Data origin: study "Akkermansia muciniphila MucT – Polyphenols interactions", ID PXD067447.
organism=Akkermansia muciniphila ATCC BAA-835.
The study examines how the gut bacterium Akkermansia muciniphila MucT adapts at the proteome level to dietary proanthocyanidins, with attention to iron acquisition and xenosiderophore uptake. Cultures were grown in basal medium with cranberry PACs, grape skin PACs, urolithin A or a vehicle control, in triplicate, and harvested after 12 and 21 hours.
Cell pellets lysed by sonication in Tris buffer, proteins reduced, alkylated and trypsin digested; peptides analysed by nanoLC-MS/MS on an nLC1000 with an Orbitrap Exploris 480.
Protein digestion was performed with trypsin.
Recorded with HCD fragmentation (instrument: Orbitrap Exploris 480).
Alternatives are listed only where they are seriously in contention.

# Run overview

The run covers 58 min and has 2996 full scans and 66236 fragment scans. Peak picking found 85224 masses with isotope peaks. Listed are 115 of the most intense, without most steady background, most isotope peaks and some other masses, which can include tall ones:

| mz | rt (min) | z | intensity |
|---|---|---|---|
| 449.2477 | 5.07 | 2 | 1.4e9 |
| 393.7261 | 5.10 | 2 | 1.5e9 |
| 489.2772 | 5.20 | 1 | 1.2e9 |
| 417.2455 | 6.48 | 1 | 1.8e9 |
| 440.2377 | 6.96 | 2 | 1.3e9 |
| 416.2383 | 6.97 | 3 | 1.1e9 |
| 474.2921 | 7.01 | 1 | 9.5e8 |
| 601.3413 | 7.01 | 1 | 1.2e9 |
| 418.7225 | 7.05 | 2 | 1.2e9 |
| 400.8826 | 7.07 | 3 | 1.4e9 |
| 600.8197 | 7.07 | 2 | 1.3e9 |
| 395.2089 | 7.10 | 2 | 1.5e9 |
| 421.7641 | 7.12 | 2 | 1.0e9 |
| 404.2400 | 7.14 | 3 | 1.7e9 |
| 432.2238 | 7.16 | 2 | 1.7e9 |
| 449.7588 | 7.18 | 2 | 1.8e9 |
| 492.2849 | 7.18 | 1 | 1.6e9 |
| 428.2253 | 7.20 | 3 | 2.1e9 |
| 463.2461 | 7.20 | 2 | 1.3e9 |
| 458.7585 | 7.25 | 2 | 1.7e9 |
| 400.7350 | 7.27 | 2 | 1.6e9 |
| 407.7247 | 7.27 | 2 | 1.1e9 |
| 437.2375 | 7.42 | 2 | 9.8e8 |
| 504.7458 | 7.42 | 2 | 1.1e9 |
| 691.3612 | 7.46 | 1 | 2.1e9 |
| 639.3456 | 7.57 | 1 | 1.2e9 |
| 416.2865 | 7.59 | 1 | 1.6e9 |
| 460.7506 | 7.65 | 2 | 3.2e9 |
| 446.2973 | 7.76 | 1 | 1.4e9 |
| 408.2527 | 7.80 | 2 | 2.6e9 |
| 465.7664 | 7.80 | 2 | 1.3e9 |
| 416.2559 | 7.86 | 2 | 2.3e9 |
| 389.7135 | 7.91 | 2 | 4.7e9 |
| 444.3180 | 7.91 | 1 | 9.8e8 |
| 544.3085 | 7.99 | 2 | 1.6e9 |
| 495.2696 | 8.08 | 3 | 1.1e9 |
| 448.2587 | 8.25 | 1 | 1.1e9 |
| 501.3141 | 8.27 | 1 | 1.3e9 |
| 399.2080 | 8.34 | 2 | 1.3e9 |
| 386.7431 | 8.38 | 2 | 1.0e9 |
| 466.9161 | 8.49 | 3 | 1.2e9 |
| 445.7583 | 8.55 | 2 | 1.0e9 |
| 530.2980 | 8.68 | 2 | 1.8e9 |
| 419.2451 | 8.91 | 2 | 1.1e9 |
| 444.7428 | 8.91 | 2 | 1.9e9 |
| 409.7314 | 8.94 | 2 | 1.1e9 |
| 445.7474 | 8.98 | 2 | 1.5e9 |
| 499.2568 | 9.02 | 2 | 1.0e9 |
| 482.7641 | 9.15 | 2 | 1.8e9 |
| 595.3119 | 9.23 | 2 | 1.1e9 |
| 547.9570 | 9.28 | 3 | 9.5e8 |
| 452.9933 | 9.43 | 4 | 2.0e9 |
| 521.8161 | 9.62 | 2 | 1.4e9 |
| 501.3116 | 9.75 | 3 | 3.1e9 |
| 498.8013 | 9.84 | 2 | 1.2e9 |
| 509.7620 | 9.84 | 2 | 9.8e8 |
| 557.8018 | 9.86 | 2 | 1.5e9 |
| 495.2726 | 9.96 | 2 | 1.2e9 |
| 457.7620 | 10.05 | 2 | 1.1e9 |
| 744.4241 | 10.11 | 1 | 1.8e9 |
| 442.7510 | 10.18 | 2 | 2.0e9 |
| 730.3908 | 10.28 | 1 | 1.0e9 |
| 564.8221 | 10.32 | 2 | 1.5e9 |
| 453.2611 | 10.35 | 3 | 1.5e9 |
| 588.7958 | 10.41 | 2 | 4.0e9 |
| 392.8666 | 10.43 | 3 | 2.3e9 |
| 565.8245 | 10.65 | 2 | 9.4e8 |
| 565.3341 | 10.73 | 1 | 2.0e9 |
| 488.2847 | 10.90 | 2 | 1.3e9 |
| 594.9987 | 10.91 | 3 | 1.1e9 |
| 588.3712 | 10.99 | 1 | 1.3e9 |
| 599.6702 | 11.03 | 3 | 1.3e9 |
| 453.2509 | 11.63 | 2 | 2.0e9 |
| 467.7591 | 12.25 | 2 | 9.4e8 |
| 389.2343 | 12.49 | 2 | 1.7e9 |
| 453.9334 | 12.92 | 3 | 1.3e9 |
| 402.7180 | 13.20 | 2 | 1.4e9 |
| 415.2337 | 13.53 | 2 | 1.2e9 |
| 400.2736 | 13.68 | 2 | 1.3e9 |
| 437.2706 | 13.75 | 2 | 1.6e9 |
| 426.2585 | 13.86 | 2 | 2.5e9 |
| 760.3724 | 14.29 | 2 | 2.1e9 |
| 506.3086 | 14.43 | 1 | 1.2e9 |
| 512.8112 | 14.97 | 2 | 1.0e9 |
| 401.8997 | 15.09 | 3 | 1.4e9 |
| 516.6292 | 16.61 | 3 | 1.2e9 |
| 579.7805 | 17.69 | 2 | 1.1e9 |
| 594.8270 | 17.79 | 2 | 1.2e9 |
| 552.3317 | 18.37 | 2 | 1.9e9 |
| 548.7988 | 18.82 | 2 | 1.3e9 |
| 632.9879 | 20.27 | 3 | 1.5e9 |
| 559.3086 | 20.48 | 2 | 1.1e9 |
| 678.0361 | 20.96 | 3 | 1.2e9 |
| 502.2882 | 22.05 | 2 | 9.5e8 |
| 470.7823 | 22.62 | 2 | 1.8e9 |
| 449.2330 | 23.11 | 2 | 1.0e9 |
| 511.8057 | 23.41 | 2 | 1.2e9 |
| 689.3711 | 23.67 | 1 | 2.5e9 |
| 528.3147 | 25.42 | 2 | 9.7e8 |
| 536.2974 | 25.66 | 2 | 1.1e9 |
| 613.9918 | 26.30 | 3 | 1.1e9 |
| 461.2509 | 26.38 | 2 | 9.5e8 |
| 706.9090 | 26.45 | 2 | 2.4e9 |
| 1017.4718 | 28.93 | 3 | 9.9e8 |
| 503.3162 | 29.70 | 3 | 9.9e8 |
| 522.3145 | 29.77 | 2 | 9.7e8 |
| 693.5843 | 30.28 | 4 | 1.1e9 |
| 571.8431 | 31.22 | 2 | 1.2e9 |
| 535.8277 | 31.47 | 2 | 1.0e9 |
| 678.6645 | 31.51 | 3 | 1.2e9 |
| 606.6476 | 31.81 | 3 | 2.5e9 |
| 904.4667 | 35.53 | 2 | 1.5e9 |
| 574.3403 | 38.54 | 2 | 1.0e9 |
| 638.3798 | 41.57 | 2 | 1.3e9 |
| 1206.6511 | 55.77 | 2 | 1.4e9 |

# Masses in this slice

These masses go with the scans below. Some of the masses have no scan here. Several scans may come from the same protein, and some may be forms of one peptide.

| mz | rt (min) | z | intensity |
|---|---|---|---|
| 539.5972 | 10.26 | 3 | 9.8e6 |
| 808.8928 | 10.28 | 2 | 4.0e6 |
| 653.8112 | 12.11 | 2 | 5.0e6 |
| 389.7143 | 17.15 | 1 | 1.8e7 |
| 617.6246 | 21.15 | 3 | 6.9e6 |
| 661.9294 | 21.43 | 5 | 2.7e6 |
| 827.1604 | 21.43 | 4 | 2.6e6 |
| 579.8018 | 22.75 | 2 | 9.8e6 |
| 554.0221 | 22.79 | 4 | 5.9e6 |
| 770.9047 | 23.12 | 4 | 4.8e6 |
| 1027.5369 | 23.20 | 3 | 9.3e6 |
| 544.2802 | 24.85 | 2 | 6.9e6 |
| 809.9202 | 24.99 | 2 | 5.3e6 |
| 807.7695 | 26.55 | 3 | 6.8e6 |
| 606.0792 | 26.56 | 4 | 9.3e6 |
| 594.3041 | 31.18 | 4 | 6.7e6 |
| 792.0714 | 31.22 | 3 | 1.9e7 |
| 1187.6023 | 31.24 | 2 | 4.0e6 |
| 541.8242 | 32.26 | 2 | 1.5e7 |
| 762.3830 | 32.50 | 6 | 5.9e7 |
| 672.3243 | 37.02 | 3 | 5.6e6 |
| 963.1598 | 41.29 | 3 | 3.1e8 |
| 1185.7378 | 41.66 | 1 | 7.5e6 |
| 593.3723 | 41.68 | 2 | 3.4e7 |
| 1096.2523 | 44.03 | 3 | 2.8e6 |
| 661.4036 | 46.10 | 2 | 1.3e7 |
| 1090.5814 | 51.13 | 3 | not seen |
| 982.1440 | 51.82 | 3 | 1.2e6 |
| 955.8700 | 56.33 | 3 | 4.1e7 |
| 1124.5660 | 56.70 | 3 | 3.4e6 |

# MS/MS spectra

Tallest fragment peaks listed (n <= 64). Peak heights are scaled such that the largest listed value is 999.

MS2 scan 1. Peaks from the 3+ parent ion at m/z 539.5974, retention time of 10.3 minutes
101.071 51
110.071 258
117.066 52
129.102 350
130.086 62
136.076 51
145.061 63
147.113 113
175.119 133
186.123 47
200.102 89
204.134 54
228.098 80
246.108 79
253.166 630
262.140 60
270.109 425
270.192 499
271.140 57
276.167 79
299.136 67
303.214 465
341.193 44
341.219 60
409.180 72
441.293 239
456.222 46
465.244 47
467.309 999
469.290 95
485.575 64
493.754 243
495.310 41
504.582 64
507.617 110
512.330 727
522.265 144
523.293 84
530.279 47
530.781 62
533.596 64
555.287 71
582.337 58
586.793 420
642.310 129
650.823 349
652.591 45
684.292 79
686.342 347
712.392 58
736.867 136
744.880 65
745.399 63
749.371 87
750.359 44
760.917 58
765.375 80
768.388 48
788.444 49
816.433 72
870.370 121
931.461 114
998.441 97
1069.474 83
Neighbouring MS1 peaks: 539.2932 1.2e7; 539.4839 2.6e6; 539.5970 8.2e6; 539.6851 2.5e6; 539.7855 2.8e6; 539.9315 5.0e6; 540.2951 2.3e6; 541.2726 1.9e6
What each peak is: imm(Q) (101.071), a2+ (117.066), b2+ (145.061), y1+ (175.119), b3-H2O+ (228.098), b3+ (246.108), b4-H2O+ (299.136), y2+ (303.214), y7++ (465.244), y8++ (493.754), prec-H2O+++ (533.596), y9++ (586.793), y10-NH3++ (642.310), y10++ (650.823), y11++ (686.342), y12++ (736.867), y13++ (765.375)
Peptide call: SGTAQWGPEREDKR [0.99]

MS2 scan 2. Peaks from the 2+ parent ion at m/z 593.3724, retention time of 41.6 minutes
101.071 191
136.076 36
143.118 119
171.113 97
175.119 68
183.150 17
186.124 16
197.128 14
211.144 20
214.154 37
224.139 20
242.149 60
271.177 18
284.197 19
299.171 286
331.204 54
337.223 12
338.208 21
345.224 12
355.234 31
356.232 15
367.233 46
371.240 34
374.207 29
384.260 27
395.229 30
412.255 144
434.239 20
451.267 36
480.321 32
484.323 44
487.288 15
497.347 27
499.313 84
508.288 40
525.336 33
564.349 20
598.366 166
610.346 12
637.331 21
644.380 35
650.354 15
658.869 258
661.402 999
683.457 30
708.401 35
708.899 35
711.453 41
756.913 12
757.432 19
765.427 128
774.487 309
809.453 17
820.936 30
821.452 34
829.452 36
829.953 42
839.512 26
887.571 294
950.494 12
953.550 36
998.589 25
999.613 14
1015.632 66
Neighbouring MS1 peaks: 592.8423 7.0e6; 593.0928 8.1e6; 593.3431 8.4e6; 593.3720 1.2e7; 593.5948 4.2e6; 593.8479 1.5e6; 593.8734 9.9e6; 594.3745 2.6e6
What each peak is: imm(Q) (101.071), imm(Y) (136.076), a2+ (143.118), b2+ (171.113), y1+ (175.119), internal LP-CO (183.150), internal LP (211.144), internal LQ-CO (214.154), internal LQ (242.149), a3+ (271.177), b3+ (299.171), y5++ (331.204), internal LQL (355.234), internal PIY (374.207), a4+ (384.260), b4-NH3+ (395.229), b4+ (412.255), y3-NH3+ (434.239), y3+ (451.267), internal LPIY (487.288), a5+ (497.347), b5+ (525.336), y4+ (564.349), y5-NH3+ (644.380), y5+ (661.402), y6+ (774.487), y7+ (887.571), y8+ (1015.632)
Peptide call: GLQLLPIYIR [0.99]
Probably co-isolated: RITLNLQNVPLREALEYVAR/4 at m/z 592.84, with y3+ (345.224), b3+ (371.240), b4+ (484.323), y4+ (508.288), b5+ (598.366), y5+ (637.331), b6+ (711.453), y7+ (821.452), b7+ (839.512), y8+ (950.494), b8+ (953.550)

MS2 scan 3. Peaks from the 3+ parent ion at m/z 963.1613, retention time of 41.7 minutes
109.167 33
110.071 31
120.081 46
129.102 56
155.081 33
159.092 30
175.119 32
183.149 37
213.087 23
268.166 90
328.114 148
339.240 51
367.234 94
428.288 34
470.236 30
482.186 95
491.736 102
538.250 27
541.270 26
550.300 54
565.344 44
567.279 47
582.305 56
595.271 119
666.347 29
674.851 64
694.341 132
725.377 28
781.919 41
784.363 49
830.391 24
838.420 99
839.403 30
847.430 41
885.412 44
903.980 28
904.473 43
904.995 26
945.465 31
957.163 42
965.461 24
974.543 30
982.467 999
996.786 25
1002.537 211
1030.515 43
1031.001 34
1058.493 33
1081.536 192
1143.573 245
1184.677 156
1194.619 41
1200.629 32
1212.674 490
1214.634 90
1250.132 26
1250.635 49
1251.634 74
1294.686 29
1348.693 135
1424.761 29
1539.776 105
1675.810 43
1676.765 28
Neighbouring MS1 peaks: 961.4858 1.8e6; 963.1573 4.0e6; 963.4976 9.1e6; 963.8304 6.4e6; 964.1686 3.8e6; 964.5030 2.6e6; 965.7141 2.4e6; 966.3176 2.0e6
What each peak is: imm(F) (120.081), internal PG (155.081), y1+ (175.119), internal PD (213.087), internal GLP (268.166), internal PDD (328.114), internal PGLV (367.234), internal PDDPG (482.186), y8++ (491.736), internal PIPDD (538.250), y9++ (541.270), b11++ (550.300), y4+ (582.305), internal PDDPGL (595.271), y12++ (674.851), y6+ (784.363), b17++ (847.430), y7+ (885.412), b18++ (903.980), b18++ isotope (904.473), prec-H2O+++ (957.163), a10+ (974.543), y8+ (982.467), b10+ (1002.537), y9+ (1081.536), a12+ (1184.677), y10+ (1194.619), b12+ (1212.674), y23++ (1250.132), y23++ isotope (1250.635), y11+ (1251.634), y12+ (1348.693), b14+ (1424.761), b15+ (1539.776), y15+ (1675.810)
Peptide call: AFGLGERTGLPIPDDPGLVPTSDYMIR [0.95]

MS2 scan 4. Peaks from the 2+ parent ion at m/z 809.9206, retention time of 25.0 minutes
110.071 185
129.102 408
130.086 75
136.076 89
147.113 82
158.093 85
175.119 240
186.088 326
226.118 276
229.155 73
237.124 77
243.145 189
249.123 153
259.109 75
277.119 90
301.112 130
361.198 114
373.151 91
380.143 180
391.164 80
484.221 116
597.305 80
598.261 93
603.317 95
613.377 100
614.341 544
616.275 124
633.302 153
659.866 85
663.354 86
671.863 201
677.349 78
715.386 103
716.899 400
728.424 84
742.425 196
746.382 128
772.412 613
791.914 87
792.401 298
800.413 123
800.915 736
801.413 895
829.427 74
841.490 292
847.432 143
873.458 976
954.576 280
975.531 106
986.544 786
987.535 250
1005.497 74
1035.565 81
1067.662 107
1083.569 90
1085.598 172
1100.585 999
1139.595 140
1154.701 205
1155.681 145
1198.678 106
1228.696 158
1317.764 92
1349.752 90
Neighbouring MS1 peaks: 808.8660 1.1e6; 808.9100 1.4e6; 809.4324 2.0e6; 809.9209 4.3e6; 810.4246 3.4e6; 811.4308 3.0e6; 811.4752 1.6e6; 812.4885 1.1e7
What each peak is: y1-NH3+ (158.093), y1+ (175.119), internal NK (243.145), a2+ (249.123), b2-H2O+ (259.109), b2+ (277.119), y2+ (361.198), b3-H2O+ (373.151), b3+ (391.164), y5+ (614.341), b5-NH3+ (616.275), b5+ (633.302), y12-NH3++ (663.354), y12++ (671.863), y6+ (715.386), b6+ (746.382), y7+ (772.412), prec-H2O++ (800.915), prec-NH3++ (801.413), b7-H2O+ (829.427), b7+ (847.432), y8+ (873.458), y9+ (986.544), b9+ (1005.497), y10-NH3+ (1083.569), y10+ (1100.585)
Peptide call: EFNKNLTGTPGVWR [0.99]

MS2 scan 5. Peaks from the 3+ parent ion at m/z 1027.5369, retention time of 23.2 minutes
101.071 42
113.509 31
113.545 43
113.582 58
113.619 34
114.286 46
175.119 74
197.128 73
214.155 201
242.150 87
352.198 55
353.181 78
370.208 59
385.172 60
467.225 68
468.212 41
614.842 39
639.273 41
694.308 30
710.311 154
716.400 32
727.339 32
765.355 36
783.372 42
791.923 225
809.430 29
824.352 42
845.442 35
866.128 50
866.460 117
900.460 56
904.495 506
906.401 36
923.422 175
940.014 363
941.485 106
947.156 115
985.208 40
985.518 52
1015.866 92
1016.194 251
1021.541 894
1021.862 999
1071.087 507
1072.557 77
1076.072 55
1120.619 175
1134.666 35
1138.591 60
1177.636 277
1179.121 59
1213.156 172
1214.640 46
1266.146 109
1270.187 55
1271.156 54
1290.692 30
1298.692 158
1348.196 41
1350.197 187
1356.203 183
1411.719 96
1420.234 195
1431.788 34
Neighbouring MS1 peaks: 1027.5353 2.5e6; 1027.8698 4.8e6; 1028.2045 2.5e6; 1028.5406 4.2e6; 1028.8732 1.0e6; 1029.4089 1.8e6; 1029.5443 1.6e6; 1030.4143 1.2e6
What each peak is: a1+ (101.071), y1+ (175.119), a2+ (214.155), b2+ (242.150), b3-H2O+ (352.198), b3-NH3+ (353.181), b3+ (370.208), y3+ (467.225), b4-NH3+ (468.212), y10++ (614.842), b6-NH3+ (639.273), b7-NH3+ (710.311), b7+ (727.339), y13++ (791.923), b8-NH3+ (824.352), y15++ (904.495), b9-NH3+ (923.422), y16++ (940.014), y25+++ (947.156), y17++ (1021.541), prec-NH3+++ (1021.862), y18++ (1071.087), y19++ (1120.619), y20++ (1177.636), y21++ (1213.156), b22-H2O++ (1214.640), y22++ (1270.187), y23++ (1298.692), y24++ (1356.203), y25-NH3++ (1411.719), y25++ (1420.234)
Peptide call: QIQDGNANVVYAPKPQEVQRPLPAYER [0.99]

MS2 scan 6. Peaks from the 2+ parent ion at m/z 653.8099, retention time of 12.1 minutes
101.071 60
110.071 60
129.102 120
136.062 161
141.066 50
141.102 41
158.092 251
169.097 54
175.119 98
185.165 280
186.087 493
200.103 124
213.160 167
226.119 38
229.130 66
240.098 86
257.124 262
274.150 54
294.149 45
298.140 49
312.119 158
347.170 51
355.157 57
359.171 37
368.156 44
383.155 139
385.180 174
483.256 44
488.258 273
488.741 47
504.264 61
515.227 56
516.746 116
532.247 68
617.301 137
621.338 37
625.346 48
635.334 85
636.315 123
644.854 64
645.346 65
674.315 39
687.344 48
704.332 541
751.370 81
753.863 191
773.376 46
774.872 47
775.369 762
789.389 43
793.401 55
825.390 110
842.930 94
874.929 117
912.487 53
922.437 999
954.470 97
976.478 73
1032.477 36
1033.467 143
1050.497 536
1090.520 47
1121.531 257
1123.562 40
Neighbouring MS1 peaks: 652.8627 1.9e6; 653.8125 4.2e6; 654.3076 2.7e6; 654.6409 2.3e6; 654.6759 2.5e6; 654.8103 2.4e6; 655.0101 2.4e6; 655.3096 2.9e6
What each peak is: imm(Q) (101.071), a2+ (158.092), y1+ (175.119), b2+ (186.087), internal AQ (200.103), a3+ (229.130), b3-NH3+ (240.098), b3+ (257.124), internal AQF (347.170), b4-NH3+ (368.156), b4+ (385.180), y4+ (488.258), b5-NH3+ (515.227), y9-H2O++ (516.746), b5+ (532.247), y5+ (617.301), y6+ (704.332), y7+ (775.369), y8+ (922.437), y9-H2O+ (1032.477), y9-NH3+ (1033.467), y9+ (1050.497), y10+ (1121.531)
Peptide call: NAAQFASEGQQR [0.99]

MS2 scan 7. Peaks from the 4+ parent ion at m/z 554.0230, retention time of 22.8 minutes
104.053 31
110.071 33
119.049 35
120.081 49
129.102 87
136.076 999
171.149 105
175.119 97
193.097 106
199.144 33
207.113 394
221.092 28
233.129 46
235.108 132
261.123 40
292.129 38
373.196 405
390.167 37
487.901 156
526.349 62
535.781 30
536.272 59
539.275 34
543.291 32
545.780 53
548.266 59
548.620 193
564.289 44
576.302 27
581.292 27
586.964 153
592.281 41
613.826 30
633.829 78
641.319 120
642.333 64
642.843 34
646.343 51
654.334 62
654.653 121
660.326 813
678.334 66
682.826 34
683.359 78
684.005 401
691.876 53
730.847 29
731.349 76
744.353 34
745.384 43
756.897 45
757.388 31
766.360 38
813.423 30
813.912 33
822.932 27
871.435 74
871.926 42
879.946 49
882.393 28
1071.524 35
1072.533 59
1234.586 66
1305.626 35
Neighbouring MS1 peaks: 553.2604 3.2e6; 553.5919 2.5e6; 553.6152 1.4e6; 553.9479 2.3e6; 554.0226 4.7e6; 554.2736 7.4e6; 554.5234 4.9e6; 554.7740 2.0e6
What each peak is: imm(H) (110.071), imm(F) (120.081), imm(Y) (136.076), y1+ (175.119), internal GY-CO (193.097), a2+ (207.113), internal GY (221.092), b2+ (235.108), b3+ (292.129), y6++ (373.196), y9++ (535.781), y14+++ (548.620), y15+++ (586.964), y10++ (613.826), y11-NH3++ (633.829), y16+++ (641.319), y11++ (642.333), y17+++ (660.326), y12-NH3++ (683.359), y18+++ (684.005), y12++ (691.876), y6+ (745.384), y13-NH3++ (756.897), y14-H2O++ (813.423), y14-NH3++ (813.912), y15-NH3++ (871.435), y15++ (879.946)
Peptide call: YAGYDNFVGRPLDGYHGRR [0.99]

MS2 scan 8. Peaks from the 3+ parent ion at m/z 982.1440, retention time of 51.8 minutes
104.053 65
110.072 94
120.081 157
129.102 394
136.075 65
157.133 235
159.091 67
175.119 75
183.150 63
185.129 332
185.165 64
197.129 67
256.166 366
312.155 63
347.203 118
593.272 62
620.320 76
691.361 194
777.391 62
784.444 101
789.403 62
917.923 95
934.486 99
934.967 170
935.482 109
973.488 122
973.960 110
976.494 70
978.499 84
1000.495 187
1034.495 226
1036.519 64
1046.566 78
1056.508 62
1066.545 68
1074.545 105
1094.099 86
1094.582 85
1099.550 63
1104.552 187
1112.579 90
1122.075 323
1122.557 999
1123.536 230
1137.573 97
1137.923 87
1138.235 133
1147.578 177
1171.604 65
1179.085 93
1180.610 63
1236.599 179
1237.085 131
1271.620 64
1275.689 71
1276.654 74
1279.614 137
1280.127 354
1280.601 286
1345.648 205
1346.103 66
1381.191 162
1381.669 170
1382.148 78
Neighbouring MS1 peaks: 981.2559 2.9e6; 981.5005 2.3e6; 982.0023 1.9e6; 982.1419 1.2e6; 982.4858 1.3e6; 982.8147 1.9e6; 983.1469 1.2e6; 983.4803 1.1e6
What each peak is: imm(M) (104.053), imm(F) (120.081), imm(Y) (136.075), a2+ (157.133), y1+ (175.119), b2+ (185.129), b3+ (256.166), y3+ (347.203), y5+ (593.272), y7+ (777.391), y10+ (1034.495), y11+ (1147.578), y21++ (1179.085), y23++ (1279.614), y23++ isotope (1280.127)
Peptide call: ALAMSNNPFMYQMGLKLGAEALMDTAR [0.99]

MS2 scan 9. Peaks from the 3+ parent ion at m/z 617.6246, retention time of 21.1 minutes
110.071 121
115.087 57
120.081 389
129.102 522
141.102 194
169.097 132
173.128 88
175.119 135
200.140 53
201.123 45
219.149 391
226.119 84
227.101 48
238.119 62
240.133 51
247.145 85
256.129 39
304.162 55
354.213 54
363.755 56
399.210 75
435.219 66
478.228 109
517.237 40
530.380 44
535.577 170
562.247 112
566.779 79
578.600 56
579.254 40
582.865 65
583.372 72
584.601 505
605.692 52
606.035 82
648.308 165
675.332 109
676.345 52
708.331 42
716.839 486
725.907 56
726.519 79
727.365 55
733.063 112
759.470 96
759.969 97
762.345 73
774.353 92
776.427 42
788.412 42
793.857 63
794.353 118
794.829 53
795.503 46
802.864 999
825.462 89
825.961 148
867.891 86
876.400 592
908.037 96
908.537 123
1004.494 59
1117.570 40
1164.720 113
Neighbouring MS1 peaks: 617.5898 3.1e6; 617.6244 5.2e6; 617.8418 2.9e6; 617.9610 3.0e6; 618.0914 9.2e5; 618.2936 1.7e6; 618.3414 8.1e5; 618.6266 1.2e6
What each peak is: imm(H) (110.071), imm(F) (120.081), y1+ (175.119), a2+ (219.149), b2+ (247.145), b3+ (304.162), y3+ (399.210), y8++ (517.237), y13+++ (535.577), y9++ (566.779), y14+++ (584.601), y10++ (648.308), y11-NH3++ (708.331), y11++ (716.839), y6+ (762.345), y12++ (774.353), y13-H2O++ (793.857), y13-NH3++ (794.353), y13++ (802.864), y14-NH3++ (867.891), y14++ (876.400)
Peptide call: VFGDHYVRDFSEHSR [0.99]
Probably co-isolated: AAKPAAKEETPKKLSEILEEER/4 at m/z 617.59, with y4+ (562.247), y5+ (675.332), y6+ (788.412), y8+ (1004.494), y9+ (1117.570)

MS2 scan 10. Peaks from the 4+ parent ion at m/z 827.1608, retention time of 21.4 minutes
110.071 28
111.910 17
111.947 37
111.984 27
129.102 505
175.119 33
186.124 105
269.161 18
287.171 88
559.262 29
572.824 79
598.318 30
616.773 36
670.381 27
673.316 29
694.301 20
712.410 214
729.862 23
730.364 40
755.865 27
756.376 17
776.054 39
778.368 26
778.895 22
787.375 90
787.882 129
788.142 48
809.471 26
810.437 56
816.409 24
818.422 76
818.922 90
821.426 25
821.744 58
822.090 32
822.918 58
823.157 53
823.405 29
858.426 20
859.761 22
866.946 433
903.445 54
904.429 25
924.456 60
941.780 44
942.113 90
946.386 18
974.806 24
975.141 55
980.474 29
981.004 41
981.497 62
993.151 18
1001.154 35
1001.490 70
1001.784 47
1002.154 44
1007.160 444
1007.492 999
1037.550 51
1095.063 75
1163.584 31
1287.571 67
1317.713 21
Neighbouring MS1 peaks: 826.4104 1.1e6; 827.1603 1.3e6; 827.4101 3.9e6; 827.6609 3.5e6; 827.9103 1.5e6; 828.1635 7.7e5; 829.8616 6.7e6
What each peak is: imm(H) (110.071), y1+ (175.119), internal GK (186.124), b3-H2O+ (269.161), b3+ (287.171), b11++ (559.262), y10++ (572.824), b6+ (598.318), b12++ (616.773), b13++ (673.316), b14++ (729.862), y20+++ (730.364), y21+++ (776.054), b15-H2O++ (778.368), b15++ (787.375), b15++ isotope (787.882), y15++ (818.422), y15++ isotope (818.922), y22+++ (821.744), prec-NH3++++ (822.918), y16-NH3++ (858.426), y24+++ (859.761), y16++ (866.946), y25+++ (903.445), y17++ (924.456), y26+++ (941.780), y26+++ isotope (942.113), y27+++ (974.806), y27+++ isotope (975.141), b10+ (980.474), y18++ (981.004), y18++ isotope (981.497), y28+++ (1007.160), y28+++ isotope (1007.492), y19++ (1037.550), y20++ (1095.063), y21++ (1163.584)
Peptide call: TGKPVDMGGHHDLLDPSSTTDSTLVTPSQRR [0.99]

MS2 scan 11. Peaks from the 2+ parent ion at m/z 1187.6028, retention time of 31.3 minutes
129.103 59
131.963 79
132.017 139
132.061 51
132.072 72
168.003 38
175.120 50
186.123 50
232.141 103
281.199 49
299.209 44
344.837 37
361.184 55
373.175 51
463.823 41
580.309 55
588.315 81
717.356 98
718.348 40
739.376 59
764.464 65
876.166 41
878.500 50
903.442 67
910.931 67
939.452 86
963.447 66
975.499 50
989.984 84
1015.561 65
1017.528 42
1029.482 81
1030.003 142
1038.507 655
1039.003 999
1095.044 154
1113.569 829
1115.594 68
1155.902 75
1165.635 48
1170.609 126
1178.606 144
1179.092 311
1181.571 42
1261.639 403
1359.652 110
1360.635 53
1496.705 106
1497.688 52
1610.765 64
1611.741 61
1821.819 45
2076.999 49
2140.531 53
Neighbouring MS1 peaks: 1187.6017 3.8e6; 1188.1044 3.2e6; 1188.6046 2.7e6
What each peak is: y1+ (175.120), b2+ (186.123), y2+ (232.141), b3-H2O+ (281.199), b3+ (299.209), y3+ (361.184), internal PTGPIN (580.309), y5+ (588.315), y6+ (717.356), b8+ (764.464), b9+ (878.500), y7+ (903.442), y15++ (910.931), y16++ (939.452), y17++ (989.984), b10+ (1015.561), y18-H2O++ (1029.482), y18-NH3++ (1030.003), y18++ (1038.507), y18++ isotope (1039.003), y19++ (1095.044), y9+ (1113.569), prec-H2O++ (1178.606), prec-NH3++ (1179.092), b12+ (1261.639), y11+ (1359.652), y12+ (1496.705), y13+ (1610.765)
Peptide call: GKLPTGPINHMDPLWEQVEGR [0.99]

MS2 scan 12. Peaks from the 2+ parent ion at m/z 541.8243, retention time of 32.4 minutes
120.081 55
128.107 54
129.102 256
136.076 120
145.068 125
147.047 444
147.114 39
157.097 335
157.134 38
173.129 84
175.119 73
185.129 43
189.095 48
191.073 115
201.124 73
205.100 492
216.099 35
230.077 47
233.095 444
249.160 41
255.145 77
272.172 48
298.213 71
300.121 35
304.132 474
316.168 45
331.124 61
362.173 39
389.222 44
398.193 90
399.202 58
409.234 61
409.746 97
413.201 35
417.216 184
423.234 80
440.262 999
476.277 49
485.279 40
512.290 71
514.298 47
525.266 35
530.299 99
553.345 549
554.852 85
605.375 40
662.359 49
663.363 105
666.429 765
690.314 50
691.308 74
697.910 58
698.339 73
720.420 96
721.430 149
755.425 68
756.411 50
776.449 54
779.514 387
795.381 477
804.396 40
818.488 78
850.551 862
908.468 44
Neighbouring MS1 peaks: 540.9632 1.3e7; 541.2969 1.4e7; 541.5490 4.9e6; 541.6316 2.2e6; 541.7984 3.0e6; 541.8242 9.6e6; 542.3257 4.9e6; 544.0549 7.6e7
What each peak is: internal AL-CO (157.134), y1+ (175.119), internal AL (185.129), a2+ (205.100), b2+ (233.095), y2-NH3+ (255.145), y2+ (272.172), internal ALL (298.213), b3+ (304.132), internal MAL (316.168), a4+ (389.222), b4-H2O+ (399.202), b4+ (417.216), y4-NH3+ (423.234), y4+ (440.262), b5-H2O+ (512.290), b5+ (530.299), y5+ (553.345), y6+ (666.429), y7+ (779.514), y8+ (850.551)
Peptide call: TMALLIPAPR [0.99]

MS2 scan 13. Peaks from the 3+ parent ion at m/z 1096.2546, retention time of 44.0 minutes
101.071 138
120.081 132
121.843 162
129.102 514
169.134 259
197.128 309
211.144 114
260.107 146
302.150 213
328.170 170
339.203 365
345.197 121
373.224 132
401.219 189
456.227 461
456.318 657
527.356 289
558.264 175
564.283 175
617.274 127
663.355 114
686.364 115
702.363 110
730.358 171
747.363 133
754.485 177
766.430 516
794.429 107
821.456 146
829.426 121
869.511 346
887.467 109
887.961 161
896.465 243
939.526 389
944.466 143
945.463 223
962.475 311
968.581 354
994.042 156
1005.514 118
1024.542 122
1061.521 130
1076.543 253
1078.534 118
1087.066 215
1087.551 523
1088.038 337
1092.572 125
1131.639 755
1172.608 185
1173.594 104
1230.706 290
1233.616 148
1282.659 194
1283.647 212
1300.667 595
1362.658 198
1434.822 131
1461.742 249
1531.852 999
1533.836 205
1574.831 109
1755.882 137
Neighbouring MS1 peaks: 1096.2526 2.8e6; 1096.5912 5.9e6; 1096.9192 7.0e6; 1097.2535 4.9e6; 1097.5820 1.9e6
What each peak is: imm(Q) (101.071), imm(F) (120.081), y1-H2O+ (129.102), internal PV-CO (169.134), internal PV (197.128), internal PL (211.144), internal MQ (260.107), internal PGF (302.150), internal PVM (328.170), internal QPL (339.203), internal FKP (373.224), internal PGFV (401.219), internal QPVM (456.227), y4+ (456.318), y5+ (527.356), internal PAFNQ (558.264), internal PGFVY (564.283), internal PGFVYV (663.355), b6-H2O+ (702.363), y7+ (754.485), y14++ (766.430), y15-H2O++ (821.456), y8+ (869.511), y16-NH3++ (887.467), b8-H2O+ (944.466), b8+ (962.475), y9+ (968.581), y18++ (994.042), y10+ (1131.639), b10+ (1172.608), y11+ (1230.706), b11-H2O+ (1282.659), b11-NH3+ (1283.647), b11+ (1300.667), y14+ (1531.852), b15+ (1755.882)
Peptide call: EFKPAFNQPLQPVMQPGFVYVDQVAPLVK [0.90]

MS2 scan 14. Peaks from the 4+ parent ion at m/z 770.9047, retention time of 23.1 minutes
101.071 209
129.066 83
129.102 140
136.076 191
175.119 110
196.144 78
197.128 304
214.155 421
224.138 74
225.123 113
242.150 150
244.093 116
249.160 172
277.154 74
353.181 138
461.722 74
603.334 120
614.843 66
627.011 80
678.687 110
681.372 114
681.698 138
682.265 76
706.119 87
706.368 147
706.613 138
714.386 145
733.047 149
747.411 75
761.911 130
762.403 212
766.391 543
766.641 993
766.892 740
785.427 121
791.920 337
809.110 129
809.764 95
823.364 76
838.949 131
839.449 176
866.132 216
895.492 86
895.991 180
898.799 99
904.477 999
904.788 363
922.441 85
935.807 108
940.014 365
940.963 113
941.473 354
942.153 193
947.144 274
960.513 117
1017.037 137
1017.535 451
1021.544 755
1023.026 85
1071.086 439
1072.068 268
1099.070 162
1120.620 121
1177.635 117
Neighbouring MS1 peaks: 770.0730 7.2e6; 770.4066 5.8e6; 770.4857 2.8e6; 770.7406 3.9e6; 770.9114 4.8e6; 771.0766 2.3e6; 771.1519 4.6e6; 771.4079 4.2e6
Same neutral mass as scan 5, at another charge and at about the same time. The peaks in common include that scan's y10++, y13++, y16++, y17++, y18++, y19++, y20++ and y25+++.
What each peak is: a1+ (101.071), imm(Y) (136.076), y1+ (175.119), a2+ (214.155), b2-H2O+ (224.138), b2-NH3+ (225.123), b2+ (242.150), internal QD (244.093), b3-NH3+ (353.181), y15+++ (603.334), y10++ (614.843), y16+++ (627.011), y17+++ (681.372), y18+++ (714.386), y19+++ (747.411), prec-H2O++++ (766.391), prec-NH3++++ (766.641), prec-NH3++++ isotope (766.892), y20+++ (785.427), y13++ (791.920), y21+++ (809.110), b8-H2O+ (823.364), y23+++ (866.132), y15-H2O++ (895.492), y15-NH3++ (895.991), b9-H2O+ (922.441), y16++ (940.014), y25+++ (947.144), y17++ (1021.544), y18++ (1071.086), y19++ (1120.620), y20++ (1177.635)
Peptide call: QIQDGNANVVYAPKPQEVQRPLPAYER [0.90]

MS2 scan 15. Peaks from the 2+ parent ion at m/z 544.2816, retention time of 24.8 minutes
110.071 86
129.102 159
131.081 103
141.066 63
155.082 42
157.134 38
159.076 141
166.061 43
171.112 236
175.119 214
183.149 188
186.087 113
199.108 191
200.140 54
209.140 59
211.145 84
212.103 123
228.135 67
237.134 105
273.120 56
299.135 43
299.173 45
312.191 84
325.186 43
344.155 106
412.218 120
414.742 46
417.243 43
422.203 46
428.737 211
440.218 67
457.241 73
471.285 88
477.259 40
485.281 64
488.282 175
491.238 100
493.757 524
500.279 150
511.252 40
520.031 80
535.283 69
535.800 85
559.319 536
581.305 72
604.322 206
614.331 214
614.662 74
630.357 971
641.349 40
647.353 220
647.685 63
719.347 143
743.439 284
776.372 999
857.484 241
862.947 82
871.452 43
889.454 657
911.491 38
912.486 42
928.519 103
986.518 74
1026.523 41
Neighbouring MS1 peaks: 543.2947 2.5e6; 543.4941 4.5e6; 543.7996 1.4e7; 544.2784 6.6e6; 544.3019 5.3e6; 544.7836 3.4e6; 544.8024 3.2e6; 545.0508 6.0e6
What each peak is: a2+ (171.112), y1+ (175.119), b2+ (199.108), b3+ (312.191), y4+ (491.238), y9++ (493.757), y5+ (604.322), y6+ (719.347), y7+ (776.372), y8-H2O+ (871.452), y8+ (889.454)
Peptide call: TPLGDINCVR [0.99]
Probably co-isolated: ASANLAAALER/2 at m/z 543.80, with b2+ (159.076), b4+ (344.155), y3+ (417.243), b5+ (457.241), y4+ (488.282), y5+ (559.319), y6+ (630.357), y7+ (743.439), y8+ (857.484), y9+ (928.519)

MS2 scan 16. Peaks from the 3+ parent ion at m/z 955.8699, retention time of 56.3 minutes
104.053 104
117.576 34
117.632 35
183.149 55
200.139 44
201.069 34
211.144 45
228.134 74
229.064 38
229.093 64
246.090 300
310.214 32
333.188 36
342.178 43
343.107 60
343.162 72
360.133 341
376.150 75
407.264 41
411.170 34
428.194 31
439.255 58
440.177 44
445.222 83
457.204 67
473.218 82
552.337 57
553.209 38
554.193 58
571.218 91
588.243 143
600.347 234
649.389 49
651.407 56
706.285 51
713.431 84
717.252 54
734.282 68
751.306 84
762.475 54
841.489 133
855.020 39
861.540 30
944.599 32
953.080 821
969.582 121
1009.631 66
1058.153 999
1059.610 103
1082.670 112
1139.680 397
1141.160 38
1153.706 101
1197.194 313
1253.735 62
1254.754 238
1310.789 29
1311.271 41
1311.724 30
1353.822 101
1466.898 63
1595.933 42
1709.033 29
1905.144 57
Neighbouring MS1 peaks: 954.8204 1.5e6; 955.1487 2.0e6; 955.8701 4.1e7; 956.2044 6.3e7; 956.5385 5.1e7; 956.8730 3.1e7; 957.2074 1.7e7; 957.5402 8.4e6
What each peak is: imm(M) (104.053), internal PI-CO (183.149), internal NL-CO (200.139), internal PI (211.144), internal NL (228.134), b2-NH3+ (229.064), internal NN (229.093), b2+ (246.090), internal IPV (310.214), y3+ (333.188), internal NNL (342.178), b3-NH3+ (343.107), internal NLD (343.162), b3+ (360.133), internal DYP (376.150), internal PIPV (407.264), internal PVLE (439.255), a4+ (445.222), internal NNLD (457.204), b4+ (473.218), internal PVLEL (552.337), b5-NH3+ (571.218), b5+ (588.243), y6+ (600.347), internal PIPVLE (649.389), internal PVLELV (651.407), y7+ (713.431), b6-NH3+ (734.282), b6+ (751.306), y8+ (841.489), y16++ (855.020), y18++ (953.080), y9+ (969.582), y19++ (1009.631), y20++ (1058.153), y10+ (1082.670), y21++ (1139.680), y11+ (1153.706), y22++ (1197.194), y23++ (1253.735), y12+ (1254.754), y13+ (1353.822), y14+ (1466.898), y16+ (1709.033), y18+ (1905.144)
Peptide call: MNNLDYPIPVLELVTALKQLPGIGTR [0.99]

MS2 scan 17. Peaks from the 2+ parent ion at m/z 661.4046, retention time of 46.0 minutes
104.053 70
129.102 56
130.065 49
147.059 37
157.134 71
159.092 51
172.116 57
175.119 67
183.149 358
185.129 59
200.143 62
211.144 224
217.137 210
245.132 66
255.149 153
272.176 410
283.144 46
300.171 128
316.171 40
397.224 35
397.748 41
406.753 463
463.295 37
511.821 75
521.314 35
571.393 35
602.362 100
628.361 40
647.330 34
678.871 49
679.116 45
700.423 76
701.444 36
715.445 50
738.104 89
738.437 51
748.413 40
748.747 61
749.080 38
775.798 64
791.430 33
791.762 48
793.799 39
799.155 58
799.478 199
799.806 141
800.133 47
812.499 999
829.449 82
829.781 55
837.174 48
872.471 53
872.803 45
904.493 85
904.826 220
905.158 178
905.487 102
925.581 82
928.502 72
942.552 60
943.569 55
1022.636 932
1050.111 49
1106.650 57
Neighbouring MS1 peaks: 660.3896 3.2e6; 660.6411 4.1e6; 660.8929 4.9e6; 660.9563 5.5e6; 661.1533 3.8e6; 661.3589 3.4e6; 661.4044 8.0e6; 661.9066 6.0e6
What each peak is: imm(W) (159.092), y1+ (175.119), internal LP-CO (183.149), internal LP (211.144), a2+ (272.176), b2+ (300.171), b3+ (397.224), y7-H2O++ (397.748), y7++ (406.753), y8++ (463.295), y9++ (511.821), y5+ (602.362), y6+ (715.445), y7+ (812.499), y8+ (925.581), y9+ (1022.636)
Peptide call: WLPLPLTNVIR [0.99]

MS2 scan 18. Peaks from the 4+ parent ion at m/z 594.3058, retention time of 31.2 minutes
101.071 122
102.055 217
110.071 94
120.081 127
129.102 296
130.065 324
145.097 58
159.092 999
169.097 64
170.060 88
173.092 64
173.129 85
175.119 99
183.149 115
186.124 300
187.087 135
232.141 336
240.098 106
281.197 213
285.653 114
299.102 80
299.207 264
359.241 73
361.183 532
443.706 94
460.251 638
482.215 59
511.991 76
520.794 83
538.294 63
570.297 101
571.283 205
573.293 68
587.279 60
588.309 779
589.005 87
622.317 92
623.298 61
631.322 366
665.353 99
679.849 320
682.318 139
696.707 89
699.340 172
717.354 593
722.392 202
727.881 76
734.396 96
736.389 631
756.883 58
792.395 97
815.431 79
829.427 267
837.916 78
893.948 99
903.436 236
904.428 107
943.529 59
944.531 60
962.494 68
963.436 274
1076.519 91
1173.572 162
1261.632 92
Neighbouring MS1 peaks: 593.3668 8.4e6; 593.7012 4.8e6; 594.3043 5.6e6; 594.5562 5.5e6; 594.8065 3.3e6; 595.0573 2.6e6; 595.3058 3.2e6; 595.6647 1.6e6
Same neutral mass as scan 11, in a different charge state and at about the same time. Recurring here: scan 11's b3+, b12+, y1+, y2+, y3+, y5+, y6+ and y7+.
What each peak is: imm(Q) (101.071), imm(E) (102.055), imm(H) (110.071), imm(W) (159.092), b2-NH3+ (169.097), y1+ (175.119), b2+ (186.124), y2+ (232.141), b3-H2O+ (281.197), y5-H2O++ (285.653), b3+ (299.207), y3+ (361.183), y7-NH3++ (443.706), y4+ (460.251), y5-H2O+ (570.297), y5-NH3+ (571.283), y5+ (588.309), b12-H2O++ (622.317), b12++ (631.322), b13++ (679.849), y6-H2O+ (699.340), y6+ (717.354), b14-NH3++ (727.881), b14++ (736.389), b15++ (829.427), b16++ (893.948), y7+ (903.436), b12+ (1261.632)
Peptide call: GKLPTGPINHMDPLWEQVEGR [0.99]

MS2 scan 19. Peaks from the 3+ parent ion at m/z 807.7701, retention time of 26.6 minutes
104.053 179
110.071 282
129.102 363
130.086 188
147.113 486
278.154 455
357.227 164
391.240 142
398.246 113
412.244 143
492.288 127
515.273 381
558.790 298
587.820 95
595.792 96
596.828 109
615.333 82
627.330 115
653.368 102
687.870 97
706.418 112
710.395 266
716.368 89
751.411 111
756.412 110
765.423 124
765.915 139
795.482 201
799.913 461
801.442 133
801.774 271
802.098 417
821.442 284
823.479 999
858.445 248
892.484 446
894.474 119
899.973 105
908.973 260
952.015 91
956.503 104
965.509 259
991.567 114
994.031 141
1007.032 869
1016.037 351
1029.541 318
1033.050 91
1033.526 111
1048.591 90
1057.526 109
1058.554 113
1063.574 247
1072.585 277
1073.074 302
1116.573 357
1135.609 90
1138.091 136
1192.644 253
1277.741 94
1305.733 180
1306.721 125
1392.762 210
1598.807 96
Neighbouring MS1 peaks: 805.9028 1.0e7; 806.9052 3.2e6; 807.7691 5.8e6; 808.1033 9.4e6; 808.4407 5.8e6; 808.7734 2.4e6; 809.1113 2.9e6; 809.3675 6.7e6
What each peak is: imm(M) (104.053), imm(H) (110.071), y1-H2O+ (129.102), y1-NH3+ (130.086), y1+ (147.113), y2+ (278.154), b3+ (357.227), y3+ (391.240), b8++ (412.244), y4+ (492.288), y9++ (515.273), y10++ (558.790), b13-H2O++ (587.820), b13++ (596.828), y11++ (615.333), b6+ (653.368), b15-H2O++ (687.870), y6+ (706.418), b7+ (710.395), b16-H2O++ (756.412), b16++ (765.423), a8+ (795.482), y16++ (799.913), prec-H2O+++ (801.774), prec-NH3+++ (802.098), y7+ (821.442), b8+ (823.479), b18++ (858.445), y8+ (892.484), b19-H2O++ (899.973), b19++ (908.973), b20-H2O++ (956.503), b20++ (965.509), b10+ (991.567), b21-H2O++ (1007.032), b21++ (1016.037), y9+ (1029.541), y21++ (1033.050), b11+ (1048.591), b22-H2O++ (1063.574), b22++ (1072.585), y10+ (1116.573), b12+ (1135.609), b23++ (1138.091), b13+ (1192.644), a14+ (1277.741), b14+ (1305.733), b15+ (1392.762), y16+ (1598.807)
Peptide call: ISRPAQGLPAGSGLSHADTLTLMK [0.99]

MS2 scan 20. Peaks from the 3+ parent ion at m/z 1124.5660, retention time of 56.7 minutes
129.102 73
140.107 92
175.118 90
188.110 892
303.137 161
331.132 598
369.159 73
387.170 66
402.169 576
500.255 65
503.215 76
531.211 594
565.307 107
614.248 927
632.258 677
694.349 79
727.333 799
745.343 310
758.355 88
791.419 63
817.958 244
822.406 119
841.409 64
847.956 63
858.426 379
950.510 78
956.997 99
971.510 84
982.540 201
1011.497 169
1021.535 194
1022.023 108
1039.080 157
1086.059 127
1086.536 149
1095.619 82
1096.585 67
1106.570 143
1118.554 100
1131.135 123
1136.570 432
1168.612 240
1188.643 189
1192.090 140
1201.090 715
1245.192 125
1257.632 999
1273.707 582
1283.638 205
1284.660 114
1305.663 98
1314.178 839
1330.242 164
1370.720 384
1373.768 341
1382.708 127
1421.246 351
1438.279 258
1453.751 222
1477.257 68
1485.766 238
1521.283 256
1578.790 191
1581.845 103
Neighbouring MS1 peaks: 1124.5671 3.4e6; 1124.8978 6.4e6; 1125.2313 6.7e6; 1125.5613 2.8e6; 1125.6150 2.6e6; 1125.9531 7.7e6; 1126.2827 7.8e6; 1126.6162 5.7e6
What each peak is: -
Peptide call: no confident match

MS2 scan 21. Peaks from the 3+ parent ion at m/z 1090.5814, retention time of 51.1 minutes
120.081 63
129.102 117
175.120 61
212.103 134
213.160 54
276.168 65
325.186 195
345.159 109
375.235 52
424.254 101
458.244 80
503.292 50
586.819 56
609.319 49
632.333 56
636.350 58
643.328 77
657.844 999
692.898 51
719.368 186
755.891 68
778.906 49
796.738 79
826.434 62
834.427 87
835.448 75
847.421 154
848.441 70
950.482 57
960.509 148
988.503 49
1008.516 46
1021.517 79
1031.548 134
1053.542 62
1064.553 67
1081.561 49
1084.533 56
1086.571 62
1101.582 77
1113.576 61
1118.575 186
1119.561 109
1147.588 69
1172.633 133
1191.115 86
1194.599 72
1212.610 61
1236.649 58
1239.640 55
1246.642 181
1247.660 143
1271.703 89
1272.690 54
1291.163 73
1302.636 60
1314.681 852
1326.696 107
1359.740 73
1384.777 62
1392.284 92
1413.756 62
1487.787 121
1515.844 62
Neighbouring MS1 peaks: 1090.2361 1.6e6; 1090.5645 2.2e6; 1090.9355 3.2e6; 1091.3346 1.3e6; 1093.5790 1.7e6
What each peak is: -
Peptide call: not identified
A peptide near this m/z would explain some peaks: GACIIGQSGGPTAVINASALGAIQSALQSEQVTR/3 at m/z 1090.24, with y1+ (175.120), y2+ (276.168), b4+ (345.159), y3+ (375.235), b5+ (458.244), y4+ (503.292), y5+ (632.333), b7+ (643.328), y6+ (719.368), y7+ (847.421), y8+ (960.509), y9+ (1031.548), y10+ (1118.575), b14+ (1212.610), y11+ (1246.642), y14+ (1487.787)

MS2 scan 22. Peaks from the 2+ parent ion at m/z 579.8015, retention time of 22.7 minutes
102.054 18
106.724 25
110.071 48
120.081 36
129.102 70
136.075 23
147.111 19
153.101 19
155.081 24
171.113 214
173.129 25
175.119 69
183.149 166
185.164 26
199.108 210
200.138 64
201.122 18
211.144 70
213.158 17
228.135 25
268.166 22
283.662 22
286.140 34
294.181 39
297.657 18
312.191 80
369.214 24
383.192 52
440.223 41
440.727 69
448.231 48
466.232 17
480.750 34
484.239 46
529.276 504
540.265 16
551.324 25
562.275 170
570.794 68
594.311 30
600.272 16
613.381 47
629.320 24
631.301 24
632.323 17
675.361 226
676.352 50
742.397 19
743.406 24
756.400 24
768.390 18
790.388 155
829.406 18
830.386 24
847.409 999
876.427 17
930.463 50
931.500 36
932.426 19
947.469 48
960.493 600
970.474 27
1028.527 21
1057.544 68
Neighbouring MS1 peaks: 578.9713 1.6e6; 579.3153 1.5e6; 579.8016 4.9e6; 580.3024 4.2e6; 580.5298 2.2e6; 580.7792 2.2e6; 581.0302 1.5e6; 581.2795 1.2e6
Relative to scan 15, the neutral mass is about 71.04 Da heavier. Shared peaks include scan 15's b2+, b3+ and y1+. Shifted by that mass: scan 15's y4+ to 562.275, y5+ to 675.361, y6+ to 790.388, y7+ to 847.409, y8+ to 960.493.
What each peak is: a2+ (171.113), y1+ (175.119), internal PL-CO (183.149), b2+ (199.108), internal IN-CO (200.138), internal PL (211.144), internal IN (228.135), internal PLG (268.166), internal LGD (286.140), b3-H2O+ (294.181), b3+ (312.191), b4+ (369.214), internal PLGD (383.192), y3+ (448.231), b5-H2O+ (466.232), y8++ (480.750), b5+ (484.239), y9++ (529.276), y4+ (562.275), prec-H2O++ (570.794), y5+ (675.361), y6+ (790.388), y7-H2O+ (829.406), y7-NH3+ (830.386), y7+ (847.409), y8+ (960.493), y9+ (1057.544)
Peptide call: TPLGDINC(pam)VR [0.75]

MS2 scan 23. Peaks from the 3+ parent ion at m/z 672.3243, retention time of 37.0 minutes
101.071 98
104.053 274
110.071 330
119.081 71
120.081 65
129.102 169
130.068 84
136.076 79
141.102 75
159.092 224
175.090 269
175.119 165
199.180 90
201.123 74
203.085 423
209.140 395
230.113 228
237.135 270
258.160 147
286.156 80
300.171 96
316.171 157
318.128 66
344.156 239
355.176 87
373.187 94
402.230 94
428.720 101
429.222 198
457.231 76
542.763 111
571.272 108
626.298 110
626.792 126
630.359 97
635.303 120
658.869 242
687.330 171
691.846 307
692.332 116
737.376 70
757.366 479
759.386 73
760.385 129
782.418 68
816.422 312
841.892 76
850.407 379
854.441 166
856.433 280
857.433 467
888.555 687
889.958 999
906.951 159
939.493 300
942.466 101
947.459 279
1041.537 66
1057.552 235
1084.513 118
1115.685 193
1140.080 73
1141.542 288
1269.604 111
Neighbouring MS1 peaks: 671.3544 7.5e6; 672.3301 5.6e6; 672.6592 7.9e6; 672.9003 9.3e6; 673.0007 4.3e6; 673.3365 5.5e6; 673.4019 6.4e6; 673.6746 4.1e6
What each peak is: imm(Q) (101.071), imm(M) (104.053), imm(H) (110.071), imm(W) (159.092), a2+ (175.090), y1+ (175.119), b2+ (203.085), internal LW (300.171), b3+ (316.171), internal WM (318.128), internal MLQ (373.187), y10++ (542.763), y11++ (571.272), y12-H2O++ (626.298), y12-NH3++ (626.792), y6+ (630.359), y12++ (635.303), y13++ (691.846), y14++ (757.366), y8+ (816.422), y15-NH3++ (841.892), y15++ (850.407), y16++ (906.951), y17++ (942.466), y9+ (947.459), y10+ (1084.513), y11+ (1141.542), y12+ (1269.604)
Peptide call: MALWMLQGHMGEAEAIAR [0.90]

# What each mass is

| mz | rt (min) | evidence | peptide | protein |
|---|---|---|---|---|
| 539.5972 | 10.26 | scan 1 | SGTAQWGPEREDKR | Peptidoglycan glycosyltransferase (B2UNY2) |
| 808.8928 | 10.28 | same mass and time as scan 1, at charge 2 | SGTAQWGPEREDKR | Peptidoglycan glycosyltransferase (B2UNY2) |
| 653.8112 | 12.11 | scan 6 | NAAQFASEGQQR | recF |
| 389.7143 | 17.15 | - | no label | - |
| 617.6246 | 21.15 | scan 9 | VFGDHYVRDFSEHSR | D-alanyl-D-alanine dipeptidase (B2UM03) |
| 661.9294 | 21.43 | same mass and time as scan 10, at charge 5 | TGKPVDMGGHHDLLDPSSTTDSTLVTPSQRR | D-alanyl-D-alanine dipeptidase (B2UM03) |
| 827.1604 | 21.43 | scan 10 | TGKPVDMGGHHDLLDPSSTTDSTLVTPSQRR | D-alanyl-D-alanine dipeptidase (B2UM03) |
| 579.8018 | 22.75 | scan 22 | TPLGDINC(pam)VR (uncertain) | Peptidoglycan glycosyltransferase (B2UNY2), if the peptide is right |
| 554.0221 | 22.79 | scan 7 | YAGYDNFVGRPLDGYHGRR | D-alanyl-D-alanine dipeptidase (B2UM03) |
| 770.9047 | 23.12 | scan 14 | QIQDGNANVVYAPKPQEVQRPLPAYER | Peptidoglycan glycosyltransferase (B2UNY2) |
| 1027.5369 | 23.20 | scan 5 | QIQDGNANVVYAPKPQEVQRPLPAYER | Peptidoglycan glycosyltransferase (B2UNY2) |
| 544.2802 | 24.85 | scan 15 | TPLGDINCVR | Peptidoglycan glycosyltransferase (B2UNY2) |
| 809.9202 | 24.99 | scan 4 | EFNKNLTGTPGVWR | Peptidoglycan glycosyltransferase (B2UNY2) |
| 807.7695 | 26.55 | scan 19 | ISRPAQGLPAGSGLSHADTLTLMK | recR |
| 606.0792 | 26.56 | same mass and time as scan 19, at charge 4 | ISRPAQGLPAGSGLSHADTLTLMK | recR |
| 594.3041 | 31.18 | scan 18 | GKLPTGPINHMDPLWEQVEGR | Peptidoglycan glycosyltransferase (B2UNY2) |
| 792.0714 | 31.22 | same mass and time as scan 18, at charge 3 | GKLPTGPINHMDPLWEQVEGR | Peptidoglycan glycosyltransferase (B2UNY2) |
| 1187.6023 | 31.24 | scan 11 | GKLPTGPINHMDPLWEQVEGR | Peptidoglycan glycosyltransferase (B2UNY2) |
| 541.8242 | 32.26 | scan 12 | TMALLIPAPR | Peptidoglycan glycosyltransferase (B2UNY2) |
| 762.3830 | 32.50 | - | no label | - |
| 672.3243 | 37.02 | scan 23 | MALWMLQGHMGEAEAIAR | recR |
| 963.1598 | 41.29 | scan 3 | AFGLGERTGLPIPDDPGLVPTSDYMIR | Peptidoglycan glycosyltransferase (B2UNY2) |
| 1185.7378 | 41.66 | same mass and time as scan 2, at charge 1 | GLQLLPIYIR | Peptidoglycan glycosyltransferase (B2UNY2) |
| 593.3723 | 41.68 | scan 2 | GLQLLPIYIR | Peptidoglycan glycosyltransferase (B2UNY2) |
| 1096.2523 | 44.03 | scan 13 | EFKPAFNQPLQPVMQPGFVYVDQVAPLVK | D-alanyl-D-alanine dipeptidase (B2UM03) |
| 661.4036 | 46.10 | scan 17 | WLPLPLTNVIR | Peptidoglycan glycosyltransferase (B2UNY2) |
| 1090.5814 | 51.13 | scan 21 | no label | - |
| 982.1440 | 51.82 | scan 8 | ALAMSNNPFMYQMGLKLGAEALMDTAR | Peptidoglycan glycosyltransferase (B2UNY2) |
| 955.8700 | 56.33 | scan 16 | MNNLDYPIPVLELVTALKQLPGIGTR | recR |
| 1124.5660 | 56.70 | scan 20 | no label | - |

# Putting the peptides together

- Scans 1, 2, 3, 4, 5, 8, 11, 12, 14, 15, 17 and 18: 10 peptides of Peptidoglycan glycosyltransferase (Amuc_0514, B2UNY2). These scans cover residues 124-133, 203-213, 229-238, 257-277, 283-296, 443-506, 554-580 and 612-625 of its 822 residues. Scan 22 may belong here too.
- Scans 7, 9, 10 and 13: 4 peptides of D-alanyl-D-alanine dipeptidase (Amuc_1627, B2UM03). These scans cover residues 23-51, 56-74, 139-153 and 166-196 of its 246 residues.
- Scans 16, 19 and 23: 3 peptides of Recombination protein RecR (recR, B2UKM6). These scans cover residues 1-26, 31-48 and 171-194 of its 202 residues.